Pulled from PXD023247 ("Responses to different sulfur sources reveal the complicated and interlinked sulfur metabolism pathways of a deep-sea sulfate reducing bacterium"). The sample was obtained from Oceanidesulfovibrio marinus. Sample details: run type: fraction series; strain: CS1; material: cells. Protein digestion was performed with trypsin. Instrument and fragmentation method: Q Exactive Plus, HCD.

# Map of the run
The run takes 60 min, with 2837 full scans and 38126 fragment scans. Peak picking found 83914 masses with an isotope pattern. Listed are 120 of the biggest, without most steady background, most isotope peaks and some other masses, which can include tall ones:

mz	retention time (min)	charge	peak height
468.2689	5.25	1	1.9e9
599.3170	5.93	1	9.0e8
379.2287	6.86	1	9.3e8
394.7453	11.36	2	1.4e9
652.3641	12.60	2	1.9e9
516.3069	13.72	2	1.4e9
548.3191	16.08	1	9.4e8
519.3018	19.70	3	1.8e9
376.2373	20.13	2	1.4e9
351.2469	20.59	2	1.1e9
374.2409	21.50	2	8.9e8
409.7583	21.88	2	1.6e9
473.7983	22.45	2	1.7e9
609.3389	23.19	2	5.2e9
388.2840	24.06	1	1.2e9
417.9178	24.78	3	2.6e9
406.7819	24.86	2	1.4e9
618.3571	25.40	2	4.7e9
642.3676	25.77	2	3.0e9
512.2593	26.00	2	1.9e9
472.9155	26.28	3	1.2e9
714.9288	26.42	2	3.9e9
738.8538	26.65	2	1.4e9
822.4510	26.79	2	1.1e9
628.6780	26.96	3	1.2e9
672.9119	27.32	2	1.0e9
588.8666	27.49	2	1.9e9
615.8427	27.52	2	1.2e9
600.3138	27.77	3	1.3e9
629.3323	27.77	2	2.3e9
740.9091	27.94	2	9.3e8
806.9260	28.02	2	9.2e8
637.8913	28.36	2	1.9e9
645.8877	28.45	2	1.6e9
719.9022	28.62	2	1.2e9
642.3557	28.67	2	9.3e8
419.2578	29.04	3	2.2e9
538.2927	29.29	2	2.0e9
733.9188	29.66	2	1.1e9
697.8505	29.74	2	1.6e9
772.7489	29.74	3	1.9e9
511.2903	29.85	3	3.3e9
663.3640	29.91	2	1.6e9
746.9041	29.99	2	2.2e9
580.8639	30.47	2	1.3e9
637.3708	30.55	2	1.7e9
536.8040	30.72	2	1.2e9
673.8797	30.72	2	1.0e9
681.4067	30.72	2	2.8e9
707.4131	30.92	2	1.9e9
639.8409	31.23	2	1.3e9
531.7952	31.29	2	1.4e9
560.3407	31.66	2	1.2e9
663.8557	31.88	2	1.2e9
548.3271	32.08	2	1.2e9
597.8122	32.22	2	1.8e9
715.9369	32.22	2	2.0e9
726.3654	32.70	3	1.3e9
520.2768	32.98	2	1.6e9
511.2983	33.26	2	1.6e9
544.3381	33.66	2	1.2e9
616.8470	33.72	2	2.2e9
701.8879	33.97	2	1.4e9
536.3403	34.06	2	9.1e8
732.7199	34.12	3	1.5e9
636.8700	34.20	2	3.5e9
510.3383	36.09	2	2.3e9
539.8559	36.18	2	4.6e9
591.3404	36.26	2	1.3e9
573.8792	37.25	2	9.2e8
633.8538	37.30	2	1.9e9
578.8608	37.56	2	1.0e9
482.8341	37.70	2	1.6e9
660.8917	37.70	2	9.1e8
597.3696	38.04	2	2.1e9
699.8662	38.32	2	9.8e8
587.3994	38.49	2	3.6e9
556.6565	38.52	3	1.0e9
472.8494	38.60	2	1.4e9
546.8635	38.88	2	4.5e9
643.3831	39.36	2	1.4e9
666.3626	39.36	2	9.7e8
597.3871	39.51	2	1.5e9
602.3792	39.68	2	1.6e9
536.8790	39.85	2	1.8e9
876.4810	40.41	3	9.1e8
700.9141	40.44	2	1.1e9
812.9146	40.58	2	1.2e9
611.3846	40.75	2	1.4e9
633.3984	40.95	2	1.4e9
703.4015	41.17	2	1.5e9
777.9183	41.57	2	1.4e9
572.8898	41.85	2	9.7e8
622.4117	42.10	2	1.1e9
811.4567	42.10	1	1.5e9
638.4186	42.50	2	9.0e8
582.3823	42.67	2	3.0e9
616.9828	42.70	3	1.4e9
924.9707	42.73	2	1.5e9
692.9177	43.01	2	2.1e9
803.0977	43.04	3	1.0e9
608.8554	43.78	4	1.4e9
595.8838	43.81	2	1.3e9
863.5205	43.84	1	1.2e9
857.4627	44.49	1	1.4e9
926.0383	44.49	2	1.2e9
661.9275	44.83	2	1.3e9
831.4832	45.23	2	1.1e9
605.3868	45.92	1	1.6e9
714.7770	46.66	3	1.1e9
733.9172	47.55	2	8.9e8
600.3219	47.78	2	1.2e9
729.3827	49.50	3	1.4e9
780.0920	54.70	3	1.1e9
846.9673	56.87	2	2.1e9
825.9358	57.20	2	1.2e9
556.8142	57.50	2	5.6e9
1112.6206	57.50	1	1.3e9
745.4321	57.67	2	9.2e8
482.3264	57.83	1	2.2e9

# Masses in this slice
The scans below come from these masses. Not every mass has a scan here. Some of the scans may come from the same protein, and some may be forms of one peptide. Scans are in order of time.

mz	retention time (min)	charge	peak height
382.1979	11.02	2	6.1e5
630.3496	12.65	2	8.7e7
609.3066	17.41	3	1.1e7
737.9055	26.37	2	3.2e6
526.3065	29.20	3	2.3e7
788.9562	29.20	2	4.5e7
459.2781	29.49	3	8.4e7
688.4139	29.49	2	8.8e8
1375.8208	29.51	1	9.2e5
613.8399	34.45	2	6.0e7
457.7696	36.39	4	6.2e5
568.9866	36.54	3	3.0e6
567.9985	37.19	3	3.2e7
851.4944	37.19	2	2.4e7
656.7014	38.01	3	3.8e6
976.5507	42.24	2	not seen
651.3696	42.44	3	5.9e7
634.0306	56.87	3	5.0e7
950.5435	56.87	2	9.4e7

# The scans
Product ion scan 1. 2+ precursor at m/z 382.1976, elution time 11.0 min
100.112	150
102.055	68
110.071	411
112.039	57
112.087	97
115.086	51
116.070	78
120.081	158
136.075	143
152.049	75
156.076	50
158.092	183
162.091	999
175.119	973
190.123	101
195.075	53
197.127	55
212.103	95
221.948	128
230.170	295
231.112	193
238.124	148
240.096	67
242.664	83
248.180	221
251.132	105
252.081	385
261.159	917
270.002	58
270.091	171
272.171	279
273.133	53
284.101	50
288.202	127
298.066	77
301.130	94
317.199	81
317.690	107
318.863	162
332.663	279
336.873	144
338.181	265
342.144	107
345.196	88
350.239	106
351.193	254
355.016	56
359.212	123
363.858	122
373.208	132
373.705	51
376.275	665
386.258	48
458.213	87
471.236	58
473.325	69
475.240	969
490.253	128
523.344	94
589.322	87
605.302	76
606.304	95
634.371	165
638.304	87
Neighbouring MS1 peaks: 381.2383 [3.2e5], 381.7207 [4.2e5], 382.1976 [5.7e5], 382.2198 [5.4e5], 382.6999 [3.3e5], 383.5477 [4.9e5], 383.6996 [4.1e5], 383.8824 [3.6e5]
Assignments: none
Proposed sequence: unidentified

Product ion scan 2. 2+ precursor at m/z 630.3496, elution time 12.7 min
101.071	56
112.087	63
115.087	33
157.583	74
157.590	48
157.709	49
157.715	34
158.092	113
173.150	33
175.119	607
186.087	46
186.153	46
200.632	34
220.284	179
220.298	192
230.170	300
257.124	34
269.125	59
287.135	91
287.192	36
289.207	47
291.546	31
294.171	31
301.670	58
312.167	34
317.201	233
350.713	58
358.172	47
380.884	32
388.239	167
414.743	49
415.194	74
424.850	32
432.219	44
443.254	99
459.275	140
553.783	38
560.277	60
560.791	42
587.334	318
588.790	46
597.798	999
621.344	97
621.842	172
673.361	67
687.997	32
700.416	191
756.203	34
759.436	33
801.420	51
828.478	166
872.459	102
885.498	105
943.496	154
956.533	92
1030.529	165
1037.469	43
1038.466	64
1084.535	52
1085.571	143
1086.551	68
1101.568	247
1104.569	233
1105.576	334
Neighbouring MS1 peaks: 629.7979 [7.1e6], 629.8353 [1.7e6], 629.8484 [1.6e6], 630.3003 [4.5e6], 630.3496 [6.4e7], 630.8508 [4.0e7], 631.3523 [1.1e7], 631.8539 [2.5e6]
Assignments: 175.119 is y1; 432.219 is y4; 560.277 is y5; 673.361 is y6; 801.420 is y7; 872.459 is y8; 943.496 is y9; 317.201 is b1; 388.239 is b2; 459.275 is b3; 587.334 is b4; 700.416 is b5; 828.478 is b6; 885.498 is b7; 956.533 is b8; 1085.571 is b9; 158.092 is y1-NH3; 287.135 is y2-NH3; 358.172 is y3-NH3; 415.194 is y4-NH3; 289.207 is a1; 621.344 is precursor-H2O^2; 186.087 is int(QG); 257.124 is int(QGA); 101.071 is Q immonium; 112.087 is R-NH3 immonium; 230.170 is cleaved tag
Proposed sequence: (+229.16)-SAAQLQGAER (confident, 99%)

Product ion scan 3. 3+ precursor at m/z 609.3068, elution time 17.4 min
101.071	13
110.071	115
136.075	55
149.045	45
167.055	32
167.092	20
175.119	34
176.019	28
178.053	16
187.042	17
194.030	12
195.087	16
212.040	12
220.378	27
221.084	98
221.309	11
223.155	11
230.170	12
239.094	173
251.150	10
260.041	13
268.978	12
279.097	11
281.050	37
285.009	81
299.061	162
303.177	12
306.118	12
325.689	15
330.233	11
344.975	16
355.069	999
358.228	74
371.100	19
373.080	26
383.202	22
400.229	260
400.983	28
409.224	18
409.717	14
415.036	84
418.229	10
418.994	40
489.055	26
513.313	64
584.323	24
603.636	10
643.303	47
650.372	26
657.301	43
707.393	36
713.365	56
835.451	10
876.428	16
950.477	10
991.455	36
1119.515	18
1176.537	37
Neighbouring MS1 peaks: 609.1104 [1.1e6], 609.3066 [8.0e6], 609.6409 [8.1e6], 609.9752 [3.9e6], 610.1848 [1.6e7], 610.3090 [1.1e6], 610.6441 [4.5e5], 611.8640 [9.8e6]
Assignments: 175.119 is y1; 303.177 is y3; 400.229 is y4; 513.313 is y5; 650.372 is y6; 325.689 is y6^2; 707.393 is y7; 835.451 is y8; 418.229 is y8^2; 950.477 is y9; 358.228 is b1; 584.323 is b3; 713.365 is b4; 876.428 is b5; 991.455 is b6; 1119.515 is b7; 1176.537 is b8; 657.301 is b9^2; 383.202 is y4-NH3; 409.717 is y8-NH3^2; 330.233 is a1; 101.071 is Q immonium; 110.071 is H immonium; 136.075 is Y immonium; 230.170 is cleaved tag
Proposed sequence: (+229.16)-QPEEYDQGHIPGAR (confident, 99%)

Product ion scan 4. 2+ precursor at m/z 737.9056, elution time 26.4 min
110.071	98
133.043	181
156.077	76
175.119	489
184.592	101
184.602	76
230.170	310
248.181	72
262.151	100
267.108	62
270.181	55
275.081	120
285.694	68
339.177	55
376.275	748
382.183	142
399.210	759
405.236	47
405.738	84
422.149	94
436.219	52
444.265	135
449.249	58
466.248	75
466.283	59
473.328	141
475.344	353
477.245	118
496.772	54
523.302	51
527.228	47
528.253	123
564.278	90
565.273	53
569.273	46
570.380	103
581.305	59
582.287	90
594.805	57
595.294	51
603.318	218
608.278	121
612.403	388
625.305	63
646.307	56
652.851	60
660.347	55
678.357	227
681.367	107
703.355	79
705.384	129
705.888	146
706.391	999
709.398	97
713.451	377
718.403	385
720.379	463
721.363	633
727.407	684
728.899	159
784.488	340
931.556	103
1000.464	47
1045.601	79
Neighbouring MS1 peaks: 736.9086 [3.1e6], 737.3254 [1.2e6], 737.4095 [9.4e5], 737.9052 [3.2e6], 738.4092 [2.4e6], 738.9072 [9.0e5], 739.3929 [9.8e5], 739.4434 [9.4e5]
Assignments: 376.275 is y1; 475.344 is y2; 612.403 is y3; 713.451 is y4; 784.488 is y5; 931.556 is y6; 466.283 is y6^2; 1045.601 is y7; 523.302 is y7^2; 603.318 is y8^2; 652.851 is y9^2; 681.367 is y10^2; 270.181 is b3; 1000.464 is b9; 594.805 is y8-NH3^2; 527.228 is b5-NH3; 728.899 is precursor-H2O^2; 422.149 is int(C(+57.02)NF); 110.071 is H immonium; 133.043 is C(cam) immonium; 230.170 is cleaved tag
Proposed sequence: LGVC(+57.02)NFATHVK(+229.16) (confident, 99%)

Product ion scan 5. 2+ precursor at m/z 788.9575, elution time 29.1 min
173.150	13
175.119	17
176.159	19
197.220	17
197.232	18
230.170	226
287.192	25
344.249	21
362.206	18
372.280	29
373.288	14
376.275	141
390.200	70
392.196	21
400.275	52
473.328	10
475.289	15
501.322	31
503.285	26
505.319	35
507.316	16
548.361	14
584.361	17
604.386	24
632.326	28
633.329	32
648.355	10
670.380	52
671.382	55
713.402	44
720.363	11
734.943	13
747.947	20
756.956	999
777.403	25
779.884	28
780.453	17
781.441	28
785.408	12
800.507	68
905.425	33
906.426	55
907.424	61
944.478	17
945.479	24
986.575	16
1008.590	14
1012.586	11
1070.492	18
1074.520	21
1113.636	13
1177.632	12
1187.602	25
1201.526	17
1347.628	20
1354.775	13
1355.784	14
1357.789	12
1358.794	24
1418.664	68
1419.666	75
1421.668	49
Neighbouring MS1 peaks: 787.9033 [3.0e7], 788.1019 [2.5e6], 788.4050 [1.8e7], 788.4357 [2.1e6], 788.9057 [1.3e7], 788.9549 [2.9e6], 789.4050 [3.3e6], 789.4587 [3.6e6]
Assignments: 376.275 is y1; 505.319 is y2; 604.386 is y3; 800.507 is y5; 1177.632 is y8; 287.192 is b1; 400.275 is b2; 501.322 is b3; 648.355 is b4; 777.403 is b5; 1012.586 is y7-CH4SO; 1113.636 is y8-CH4SO; 584.361 is b4-CH4SO; 713.402 is b5-CH4SO; 1008.590 is b8-CH4SO; 372.280 is a2; 473.328 is a3; 756.956 is precursor-CH4SO^2; 230.170 is cleaved tag
Proposed sequence: (+229.16)-GITM(+15.99)EPVVEK(+229.16) (confident, 99%)
Looks chimeric with: (+229.16)-C(+57.02)IESADYMK(+229.16), 2+, precursor 787.90. Ions: 503.285 is b2; 507.316 is y2; 632.326 is b3; 670.380 is y3; 785.408 is y4; 905.425 is b6

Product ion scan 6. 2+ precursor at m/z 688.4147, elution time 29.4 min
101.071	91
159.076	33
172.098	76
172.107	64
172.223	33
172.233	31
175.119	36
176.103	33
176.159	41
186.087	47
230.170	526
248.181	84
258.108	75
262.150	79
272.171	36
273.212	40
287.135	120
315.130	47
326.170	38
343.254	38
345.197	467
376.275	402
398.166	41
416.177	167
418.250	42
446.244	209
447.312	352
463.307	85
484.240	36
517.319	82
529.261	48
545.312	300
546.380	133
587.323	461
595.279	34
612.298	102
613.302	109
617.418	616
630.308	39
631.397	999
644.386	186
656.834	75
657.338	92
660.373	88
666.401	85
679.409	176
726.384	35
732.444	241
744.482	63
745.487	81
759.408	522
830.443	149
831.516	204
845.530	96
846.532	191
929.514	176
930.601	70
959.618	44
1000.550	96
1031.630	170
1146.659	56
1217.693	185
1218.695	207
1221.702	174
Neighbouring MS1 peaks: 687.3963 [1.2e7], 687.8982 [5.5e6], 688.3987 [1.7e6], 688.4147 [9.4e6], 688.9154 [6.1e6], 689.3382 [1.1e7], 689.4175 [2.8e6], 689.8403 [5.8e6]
Assignments: 376.275 is y1; 447.312 is y2; 546.380 is y3; 617.418 is y4; 732.444 is y5; 831.516 is y6; 1031.630 is y8; 345.197 is b1; 446.244 is b2; 545.312 is b3; 644.386 is b4; 759.408 is b5; 830.443 is b6; 929.514 is b7; 1000.550 is b8; 418.250 is a2; 517.319 is a3; 679.409 is precursor-H2O^2; 230.170 is cleaved tag
Proposed sequence: (+229.16)-DTVVDAVAK(+229.16) (confident, 99%)

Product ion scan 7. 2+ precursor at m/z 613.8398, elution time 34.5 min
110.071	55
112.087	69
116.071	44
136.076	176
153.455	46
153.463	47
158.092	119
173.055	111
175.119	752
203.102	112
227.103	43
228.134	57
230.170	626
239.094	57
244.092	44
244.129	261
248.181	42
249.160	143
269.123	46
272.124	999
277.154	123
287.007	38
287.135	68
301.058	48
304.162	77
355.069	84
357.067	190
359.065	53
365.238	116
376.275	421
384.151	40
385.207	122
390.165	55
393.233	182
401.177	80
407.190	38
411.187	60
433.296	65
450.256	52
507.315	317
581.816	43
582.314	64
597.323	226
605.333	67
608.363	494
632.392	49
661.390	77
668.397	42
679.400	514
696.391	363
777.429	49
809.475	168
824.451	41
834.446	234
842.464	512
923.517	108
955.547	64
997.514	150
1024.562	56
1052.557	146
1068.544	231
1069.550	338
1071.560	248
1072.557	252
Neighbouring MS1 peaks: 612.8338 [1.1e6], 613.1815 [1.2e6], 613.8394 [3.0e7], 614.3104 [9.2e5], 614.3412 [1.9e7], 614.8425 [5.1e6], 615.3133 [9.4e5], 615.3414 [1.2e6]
Assignments: 175.119 is y1; 304.162 is y2; 777.429 is y6; 834.446 is y7; 393.233 is b1; 450.256 is b2; 597.323 is b3; 696.391 is b4; 809.475 is b5; 923.517 is b6; 1052.557 is b7; 158.092 is y1-NH3; 287.135 is y2-NH3; 401.177 is y3-NH3; 365.238 is a1; 668.397 is a4; 1024.562 is a7; 605.333 is precursor-NH3^2; 112.087 is R-NH3 immonium; 136.076 is Y immonium; 230.170 is cleaved tag
Proposed sequence: (+229.16)-YGFVLNER (confident, 99%)

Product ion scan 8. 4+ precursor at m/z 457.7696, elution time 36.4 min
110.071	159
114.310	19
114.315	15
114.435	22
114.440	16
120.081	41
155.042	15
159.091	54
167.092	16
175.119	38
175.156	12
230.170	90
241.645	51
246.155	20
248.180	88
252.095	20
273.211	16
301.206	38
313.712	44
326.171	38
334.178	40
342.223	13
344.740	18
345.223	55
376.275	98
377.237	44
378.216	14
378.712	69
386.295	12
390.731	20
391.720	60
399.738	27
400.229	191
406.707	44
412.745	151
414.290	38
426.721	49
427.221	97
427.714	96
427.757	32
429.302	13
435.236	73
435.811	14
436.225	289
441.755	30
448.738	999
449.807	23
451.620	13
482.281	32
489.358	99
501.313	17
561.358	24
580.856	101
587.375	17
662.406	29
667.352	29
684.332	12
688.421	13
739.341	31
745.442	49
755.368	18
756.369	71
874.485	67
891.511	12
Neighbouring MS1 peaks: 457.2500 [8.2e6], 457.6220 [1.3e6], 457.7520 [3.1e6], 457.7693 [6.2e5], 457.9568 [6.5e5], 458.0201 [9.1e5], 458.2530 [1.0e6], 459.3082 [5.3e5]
Assignments: 175.119 is y1; 246.155 is y2; 345.223 is y3; 482.281 is y4; 241.645 is y4^2; 344.740 is b2^2; 449.807 is b4^2; 580.856 is b6^2; 326.171 is y5-NH3^2; 110.071 is H immonium; 120.081 is F immonium; 159.091 is W immonium; 230.170 is cleaved tag
Proposed sequence: (+229.16)-K(+229.16)TPLFDWHVAR (fairly confident, 90%)

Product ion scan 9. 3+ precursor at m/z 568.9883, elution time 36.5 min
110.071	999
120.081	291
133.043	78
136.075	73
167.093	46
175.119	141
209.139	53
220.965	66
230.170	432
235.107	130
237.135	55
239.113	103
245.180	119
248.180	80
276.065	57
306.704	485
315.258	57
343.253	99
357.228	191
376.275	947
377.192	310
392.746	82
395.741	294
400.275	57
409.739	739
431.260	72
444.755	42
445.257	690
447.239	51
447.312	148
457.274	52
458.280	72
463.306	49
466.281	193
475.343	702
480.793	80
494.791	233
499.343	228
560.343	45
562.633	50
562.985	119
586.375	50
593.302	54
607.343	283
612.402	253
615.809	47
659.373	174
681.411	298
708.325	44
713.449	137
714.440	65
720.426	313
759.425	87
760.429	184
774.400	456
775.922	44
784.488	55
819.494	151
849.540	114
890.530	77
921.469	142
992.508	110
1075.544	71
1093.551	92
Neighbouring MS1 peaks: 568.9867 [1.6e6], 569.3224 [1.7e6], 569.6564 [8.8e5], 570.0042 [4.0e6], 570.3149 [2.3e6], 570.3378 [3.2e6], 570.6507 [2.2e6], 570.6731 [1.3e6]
Relative to scan 4, this peptide measures about 230.15 Da heavier. Shared peaks include scan 4's y1, y2, y3, y4, y5 and y6^2.
Assignments: 376.275 is y1; 475.343 is y2; 612.402 is y3; 306.704 is y3^2; 713.449 is y4; 357.228 is y4^2; 784.488 is y5; 392.746 is y5^2; 466.281 is y6^2; 343.253 is b1; 400.275 is b2; 499.343 is b3; 659.373 is b4; 774.400 is b5; 921.469 is b6; 992.508 is b7; 1093.551 is b8; 615.809 is b9^2; 457.274 is y6-H2O^2; 1075.544 is b8-H2O; 315.258 is a1; 562.985 is precursor-H2O^3; 209.139 is int(HV-CO); 237.135 is int(HV); 239.113 is int(TH); 276.065 is int(C(+57.02)N(+0.98)); 110.071 is H immonium; 120.081 is F immonium; 133.043 is C(cam) immonium; 230.170 is cleaved tag
Proposed sequence: (+229.16)-LGVC(+57.02)N(+0.98)FATHVK(+229.16) (confident, 99%)

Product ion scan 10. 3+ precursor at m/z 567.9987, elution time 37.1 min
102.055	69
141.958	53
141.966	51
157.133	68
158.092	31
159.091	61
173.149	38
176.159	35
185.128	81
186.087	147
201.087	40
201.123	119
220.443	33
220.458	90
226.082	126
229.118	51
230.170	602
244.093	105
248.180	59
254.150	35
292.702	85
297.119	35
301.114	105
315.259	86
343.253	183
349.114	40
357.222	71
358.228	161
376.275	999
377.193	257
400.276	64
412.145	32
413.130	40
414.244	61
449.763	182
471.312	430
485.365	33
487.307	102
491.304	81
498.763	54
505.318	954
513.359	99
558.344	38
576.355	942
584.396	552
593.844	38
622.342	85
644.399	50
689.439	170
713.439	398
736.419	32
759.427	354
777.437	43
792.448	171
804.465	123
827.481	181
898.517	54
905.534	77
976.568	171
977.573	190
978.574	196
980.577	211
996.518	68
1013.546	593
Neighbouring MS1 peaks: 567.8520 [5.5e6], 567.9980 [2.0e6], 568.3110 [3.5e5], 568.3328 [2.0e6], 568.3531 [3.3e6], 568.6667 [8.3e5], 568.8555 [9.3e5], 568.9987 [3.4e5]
Assignments: 376.275 is y1; 505.318 is y2; 576.355 is y3; 689.439 is y4; 804.465 is y5; 358.228 is b1; 471.312 is b2; 584.396 is b3; 713.439 is b4; 827.481 is b5; 898.517 is b6; 1013.546 is b7; 487.307 is y2-H2O; 558.344 is y3-H2O; 996.518 is b7-NH3; 157.133 is int(LA-CO); 158.092 is int(NA-CO); 185.128 is int(LA); 186.087 is int(NA); 201.087 is int(AE); 201.123 is int(DL-CO); 226.082 is int(EN-H2O); 229.118 is int(DL); 244.093 is int(EN); 301.114 is int(NAD); 102.055 is E immonium; 230.170 is cleaved tag
Proposed sequence: (+229.16)-QLLENADLAEK(+229.16) (confident, 99%)

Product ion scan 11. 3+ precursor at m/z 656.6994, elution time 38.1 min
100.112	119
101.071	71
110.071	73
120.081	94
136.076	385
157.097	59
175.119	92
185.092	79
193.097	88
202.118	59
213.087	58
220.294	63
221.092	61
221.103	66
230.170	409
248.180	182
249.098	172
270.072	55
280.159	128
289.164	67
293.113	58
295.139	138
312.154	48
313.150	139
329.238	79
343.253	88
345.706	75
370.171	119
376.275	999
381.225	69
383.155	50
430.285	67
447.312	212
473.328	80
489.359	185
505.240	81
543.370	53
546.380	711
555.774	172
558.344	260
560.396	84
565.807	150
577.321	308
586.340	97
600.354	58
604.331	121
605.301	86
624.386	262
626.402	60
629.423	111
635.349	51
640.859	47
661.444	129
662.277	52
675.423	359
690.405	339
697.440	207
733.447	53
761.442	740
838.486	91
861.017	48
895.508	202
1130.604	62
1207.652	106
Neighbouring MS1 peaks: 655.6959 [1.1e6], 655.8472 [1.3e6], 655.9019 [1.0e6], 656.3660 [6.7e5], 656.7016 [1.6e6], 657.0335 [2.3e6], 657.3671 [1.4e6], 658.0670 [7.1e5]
Assignments: 376.275 is y1; 489.359 is y2; 546.380 is y3; 675.423 is y4; 838.486 is y5; 895.508 is y6; 1207.652 is y9; 604.331 is y9^2; 329.238 is b1; 430.285 is b2; 577.321 is b3; 690.405 is b4; 761.442 is b5; 1130.604 is b9; 697.440 is b5-CH4SO; 733.447 is a5; 157.097 is int(PS-CO); 185.092 is int(PS); 193.097 is int(GY-CO); 221.092 is int(GY); 293.113 is int(YE); 295.139 is int(PSQ-H2O); 313.150 is int(PSQ); 370.171 is int(PSQG); 662.277 is int(PSQGYE); 101.071 is Q immonium; 136.076 is Y immonium; 230.170 is cleaved tag
Proposed sequence: (+229.16)-VTM(+15.99)LAPSQGYEGIK(+229.16) (confident, 99%)

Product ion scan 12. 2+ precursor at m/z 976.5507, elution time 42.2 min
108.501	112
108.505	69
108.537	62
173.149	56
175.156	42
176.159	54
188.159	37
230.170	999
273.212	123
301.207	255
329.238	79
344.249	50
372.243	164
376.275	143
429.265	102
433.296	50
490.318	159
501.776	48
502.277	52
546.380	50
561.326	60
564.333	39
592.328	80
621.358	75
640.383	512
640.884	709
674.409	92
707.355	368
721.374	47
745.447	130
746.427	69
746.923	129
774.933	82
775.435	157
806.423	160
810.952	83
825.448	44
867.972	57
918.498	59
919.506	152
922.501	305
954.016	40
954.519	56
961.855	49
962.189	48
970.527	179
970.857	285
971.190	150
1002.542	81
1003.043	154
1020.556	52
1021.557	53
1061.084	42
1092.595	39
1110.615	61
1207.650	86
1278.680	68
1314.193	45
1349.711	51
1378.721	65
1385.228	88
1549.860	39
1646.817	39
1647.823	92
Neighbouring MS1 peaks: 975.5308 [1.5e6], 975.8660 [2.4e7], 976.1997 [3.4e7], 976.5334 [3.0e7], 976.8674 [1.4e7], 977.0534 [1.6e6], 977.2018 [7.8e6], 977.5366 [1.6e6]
Relative to scan 11, the neutral mass is about 15.99 Da lighter. Shared peaks include that scan's b1, y1, y3 and y9. Moved by the same mass: scan 11's b3 to 561.326, b4 to 674.409, b5 to 745.447.
Assignments: 376.275 is y1; 546.380 is y3; 1207.650 is y9; 1278.680 is y10; 329.238 is b1; 561.326 is b3; 674.409 is b4; 745.447 is b5; 1092.595 is y8-H2O; 230.170 is cleaved tag
Proposed sequence: (+229.16)-VTMLAPSQGYEGIK(+229.16) (fairly confident, 90%)
Looks chimeric with: (+229.16)-AAGYDVLTATNAGPDK(+229.16)PGFMGGK(+229.16), 3+, precursor 975.87. Ions: 372.243 is b2; 429.265 is b3; 433.296 is y2; 490.318 is y3; 592.328 is b4; 621.358 is y4; 707.355 is b5; 806.423 is b6; 825.448 is y6; 919.506 is b7; 922.501 is y7; 1020.556 is b8; 1646.817 is b15

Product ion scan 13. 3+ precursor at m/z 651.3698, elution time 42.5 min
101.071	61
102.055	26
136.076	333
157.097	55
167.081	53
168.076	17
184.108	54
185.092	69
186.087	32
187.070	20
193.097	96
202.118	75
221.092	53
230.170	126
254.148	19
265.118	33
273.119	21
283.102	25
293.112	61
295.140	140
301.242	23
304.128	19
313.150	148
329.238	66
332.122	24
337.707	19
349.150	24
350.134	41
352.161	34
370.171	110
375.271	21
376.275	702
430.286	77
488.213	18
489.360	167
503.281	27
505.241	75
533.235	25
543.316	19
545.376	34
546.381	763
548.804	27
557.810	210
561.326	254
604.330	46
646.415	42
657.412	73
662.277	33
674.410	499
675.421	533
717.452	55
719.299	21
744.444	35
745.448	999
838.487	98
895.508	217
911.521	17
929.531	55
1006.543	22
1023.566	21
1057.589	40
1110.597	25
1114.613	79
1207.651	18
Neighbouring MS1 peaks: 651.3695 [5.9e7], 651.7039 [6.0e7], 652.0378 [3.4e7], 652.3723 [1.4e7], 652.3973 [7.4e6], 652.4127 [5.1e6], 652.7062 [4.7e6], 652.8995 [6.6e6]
Same neutral mass as scan 12, in a different charge state and at about the same time. Shared peaks include that scan's b1, b3, b4, b5, y1, y3 and y9.
Assignments: 376.275 is y1; 489.360 is y2; 546.381 is y3; 675.421 is y4; 838.487 is y5; 895.508 is y6; 1023.566 is y7; 1110.597 is y8; 1207.651 is y9; 604.330 is y9^2; 329.238 is b1; 430.286 is b2; 561.326 is b3; 674.410 is b4; 745.448 is b5; 929.531 is b7; 1057.589 is b8; 1114.613 is b9; 657.412 is y4-H2O; 1006.543 is y7-NH3; 503.281 is y7-H2O^2; 543.316 is b3-H2O; 911.521 is b7-H2O; 301.242 is a1; 646.415 is a4; 717.452 is a5; 157.097 is int(PS-CO); 167.081 is int(PS-H2O); 185.092 is int(PS); 186.087 is int(QG); 187.070 is int(EG); 193.097 is int(GY-CO); 221.092 is int(GY); 265.118 is int(YE-CO); 273.119 is int(SQG); 293.112 is int(YE); 295.140 is int(PSQ-H2O); 313.150 is int(PSQ); 332.122 is int(GYE-H2O); 349.150 is int(QGY); 350.134 is int(GYE); 370.171 is int(PSQG); 533.235 is int(PSQGY); 662.277 is int(PSQGYE); 101.071 is Q immonium; 102.055 is E immonium; 136.076 is Y immonium; 230.170 is cleaved tag
Proposed sequence: (+229.16)-VTMLAPSQGYEGIK(+229.16) (confident, 99%)

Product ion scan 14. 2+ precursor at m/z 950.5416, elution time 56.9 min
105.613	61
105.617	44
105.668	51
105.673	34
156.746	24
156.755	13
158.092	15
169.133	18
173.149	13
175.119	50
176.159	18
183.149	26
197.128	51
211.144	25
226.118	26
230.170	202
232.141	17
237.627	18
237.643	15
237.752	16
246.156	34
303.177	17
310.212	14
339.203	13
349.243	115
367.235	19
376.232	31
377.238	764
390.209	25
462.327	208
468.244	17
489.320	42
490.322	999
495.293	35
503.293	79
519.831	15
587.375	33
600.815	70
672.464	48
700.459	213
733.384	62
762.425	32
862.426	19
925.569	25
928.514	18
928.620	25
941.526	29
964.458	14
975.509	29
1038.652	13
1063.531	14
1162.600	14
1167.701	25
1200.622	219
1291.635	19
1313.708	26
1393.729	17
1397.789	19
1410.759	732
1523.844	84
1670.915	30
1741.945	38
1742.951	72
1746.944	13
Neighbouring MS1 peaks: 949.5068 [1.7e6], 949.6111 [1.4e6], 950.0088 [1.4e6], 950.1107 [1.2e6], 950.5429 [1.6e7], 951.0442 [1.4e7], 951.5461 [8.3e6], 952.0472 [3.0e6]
Assignments: 175.119 is y1; 232.141 is y2; 303.177 is y3; 390.209 is y4; 503.293 is y5; 733.384 is y7; 862.426 is y8; 975.509 is y9; 1200.622 is y11; 600.815 is y11^2; 1313.708 is y12; 1410.759 is y13; 1523.844 is y14; 762.425 is y14^2; 377.238 is b1; 490.322 is b2; 587.375 is b3; 700.459 is b4; 925.569 is b6; 1038.652 is b7; 1167.701 is b8; 1397.789 is b10; 158.092 is y1-NH3; 1393.729 is y13-NH3; 349.243 is a1; 462.327 is a2; 672.464 is a4; 183.149 is int(IP-CO); 211.144 is int(IP); 226.118 is int(PQ); 339.203 is int(LPQ); 468.244 is int(PQLE); 230.170 is cleaved tag
Proposed sequence: (+229.16)-FIPLPQLETELSAGR (confident, 99%)

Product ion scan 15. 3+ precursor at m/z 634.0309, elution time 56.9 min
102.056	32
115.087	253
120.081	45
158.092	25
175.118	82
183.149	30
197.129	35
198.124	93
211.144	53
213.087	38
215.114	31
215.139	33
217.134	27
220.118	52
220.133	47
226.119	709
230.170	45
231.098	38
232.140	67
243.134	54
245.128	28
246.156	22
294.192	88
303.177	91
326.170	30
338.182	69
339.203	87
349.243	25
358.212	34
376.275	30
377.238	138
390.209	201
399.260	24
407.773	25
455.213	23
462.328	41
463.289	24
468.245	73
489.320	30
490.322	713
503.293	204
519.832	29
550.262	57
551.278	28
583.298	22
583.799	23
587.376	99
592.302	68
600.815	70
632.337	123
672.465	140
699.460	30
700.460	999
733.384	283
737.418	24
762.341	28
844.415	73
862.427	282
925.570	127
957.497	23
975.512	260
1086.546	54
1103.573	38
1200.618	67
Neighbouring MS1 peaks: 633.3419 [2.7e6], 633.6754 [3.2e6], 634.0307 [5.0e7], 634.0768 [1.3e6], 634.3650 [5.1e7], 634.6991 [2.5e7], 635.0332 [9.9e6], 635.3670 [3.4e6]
The same neutral mass as scan 14, at another charge and at about the same time. Shared peaks include that scan's y3, y4, y5, y7, y8, y9, y11 and y11^2.
Assignments: 175.118 is y1; 232.140 is y2; 303.177 is y3; 390.209 is y4; 503.293 is y5; 632.337 is y6; 733.384 is y7; 862.427 is y8; 975.512 is y9; 1103.573 is y10; 1200.618 is y11; 600.815 is y11^2; 377.238 is b1; 490.322 is b2; 587.376 is b3; 700.460 is b4; 925.570 is b6; 158.092 is y1-NH3; 215.114 is y2-NH3; 844.415 is y8-H2O; 957.497 is y9-H2O; 1086.546 is y10-NH3; 592.302 is y11-NH3^2; 349.243 is a1; 462.328 is a2; 672.465 is a4; 183.149 is int(IP-CO); 198.124 is int(PQ-CO); 211.144 is int(IP); 213.087 is int(ET-H2O); 215.139 is int(LE-CO); 226.119 is int(PQ); 231.098 is int(ET); 243.134 is int(LE); 339.203 is int(LPQ); 468.245 is int(PQLE); 102.056 is E immonium; 120.081 is F immonium; 230.170 is cleaved tag
Proposed sequence: (+229.16)-FIPLPQLETELSAGR (confident, 99%)

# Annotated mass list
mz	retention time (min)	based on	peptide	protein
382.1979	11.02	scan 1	unassigned	-
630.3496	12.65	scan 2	(+229.16)-SAAQLQGAER	Uncharacterized protein (A0A6P1ZLS7)
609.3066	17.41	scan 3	(+229.16)-QPEEYDQGHIPGAR	Sulfurtransferase (A0A6P1ZP91)
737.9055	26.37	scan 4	LGVC(+57.02)NFATHVK(+229.16)	Uncharacterized protein (A0A6P1ZLS7)
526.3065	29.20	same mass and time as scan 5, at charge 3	(+229.16)-GITM(+15.99)EPVVEK(+229.16)	Uncharacterized protein (A0A6P1ZLS7)
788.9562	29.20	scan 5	(+229.16)-GITM(+15.99)EPVVEK(+229.16)	Uncharacterized protein (A0A6P1ZLS7)
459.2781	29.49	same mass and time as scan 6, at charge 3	(+229.16)-DTVVDAVAK(+229.16)	Fumarate hydratase (A0A6M4XCU9)
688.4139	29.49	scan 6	(+229.16)-DTVVDAVAK(+229.16)	Fumarate hydratase (A0A6M4XCU9)
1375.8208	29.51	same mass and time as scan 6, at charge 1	(+229.16)-DTVVDAVAK(+229.16)	Fumarate hydratase (A0A6M4XCU9)
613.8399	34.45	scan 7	(+229.16)-YGFVLNER	gcvT
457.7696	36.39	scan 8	(+229.16)-K(+229.16)TPLFDWHVAR	gcvT
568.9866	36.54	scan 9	(+229.16)-LGVC(+57.02)N(+0.98)FATHVK(+229.16)	Uncharacterized protein (A0A6P1ZLS7)
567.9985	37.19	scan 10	(+229.16)-QLLENADLAEK(+229.16)	Fumarate hydratase (A0A6M4XCU9)
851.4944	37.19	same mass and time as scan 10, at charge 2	(+229.16)-QLLENADLAEK(+229.16)	Fumarate hydratase (A0A6M4XCU9)
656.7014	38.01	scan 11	(+229.16)-VTM(+15.99)LAPSQGYEGIK(+229.16)	Fumarate hydratase (A0A6M4XCU9)
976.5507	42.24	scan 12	(+229.16)-VTMLAPSQGYEGIK(+229.16)	Fumarate hydratase (A0A6M4XCU9)
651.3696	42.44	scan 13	(+229.16)-VTMLAPSQGYEGIK(+229.16)	Fumarate hydratase (A0A6M4XCU9)
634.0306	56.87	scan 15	(+229.16)-FIPLPQLETELSAGR	Sulfurtransferase (A0A6P1ZP91)
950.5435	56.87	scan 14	(+229.16)-FIPLPQLETELSAGR	Sulfurtransferase (A0A6P1ZP91)

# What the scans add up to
- Scans 2, 4, 5 and 9: 3 peptides of Uncharacterized protein (DQK91_05520, A0A6P1ZLS7). These scans cover residues 2-11, 20-29 and 57-67 of its 91 residues.
- Scans 3, 14 and 15: 2 peptides of Sulfurtransferase (DQK91_03930, A0A6P1ZP91). These scans cover residues 34-62 of its 313 residues.
- Scans 6, 10, 11, 12 and 13: 3 peptides of Fumarate hydratase (DQK91_19500, A0A6M4XCU9). These scans cover residues 7-15, 50-60 and 153-166 of its 278 residues.
- Scans 7 and 8: 2 peptides of aminomethyltransferase (gcvT, A0ABX6NC04). These scans cover residues 6-16 and 86-93 of its 364 residues.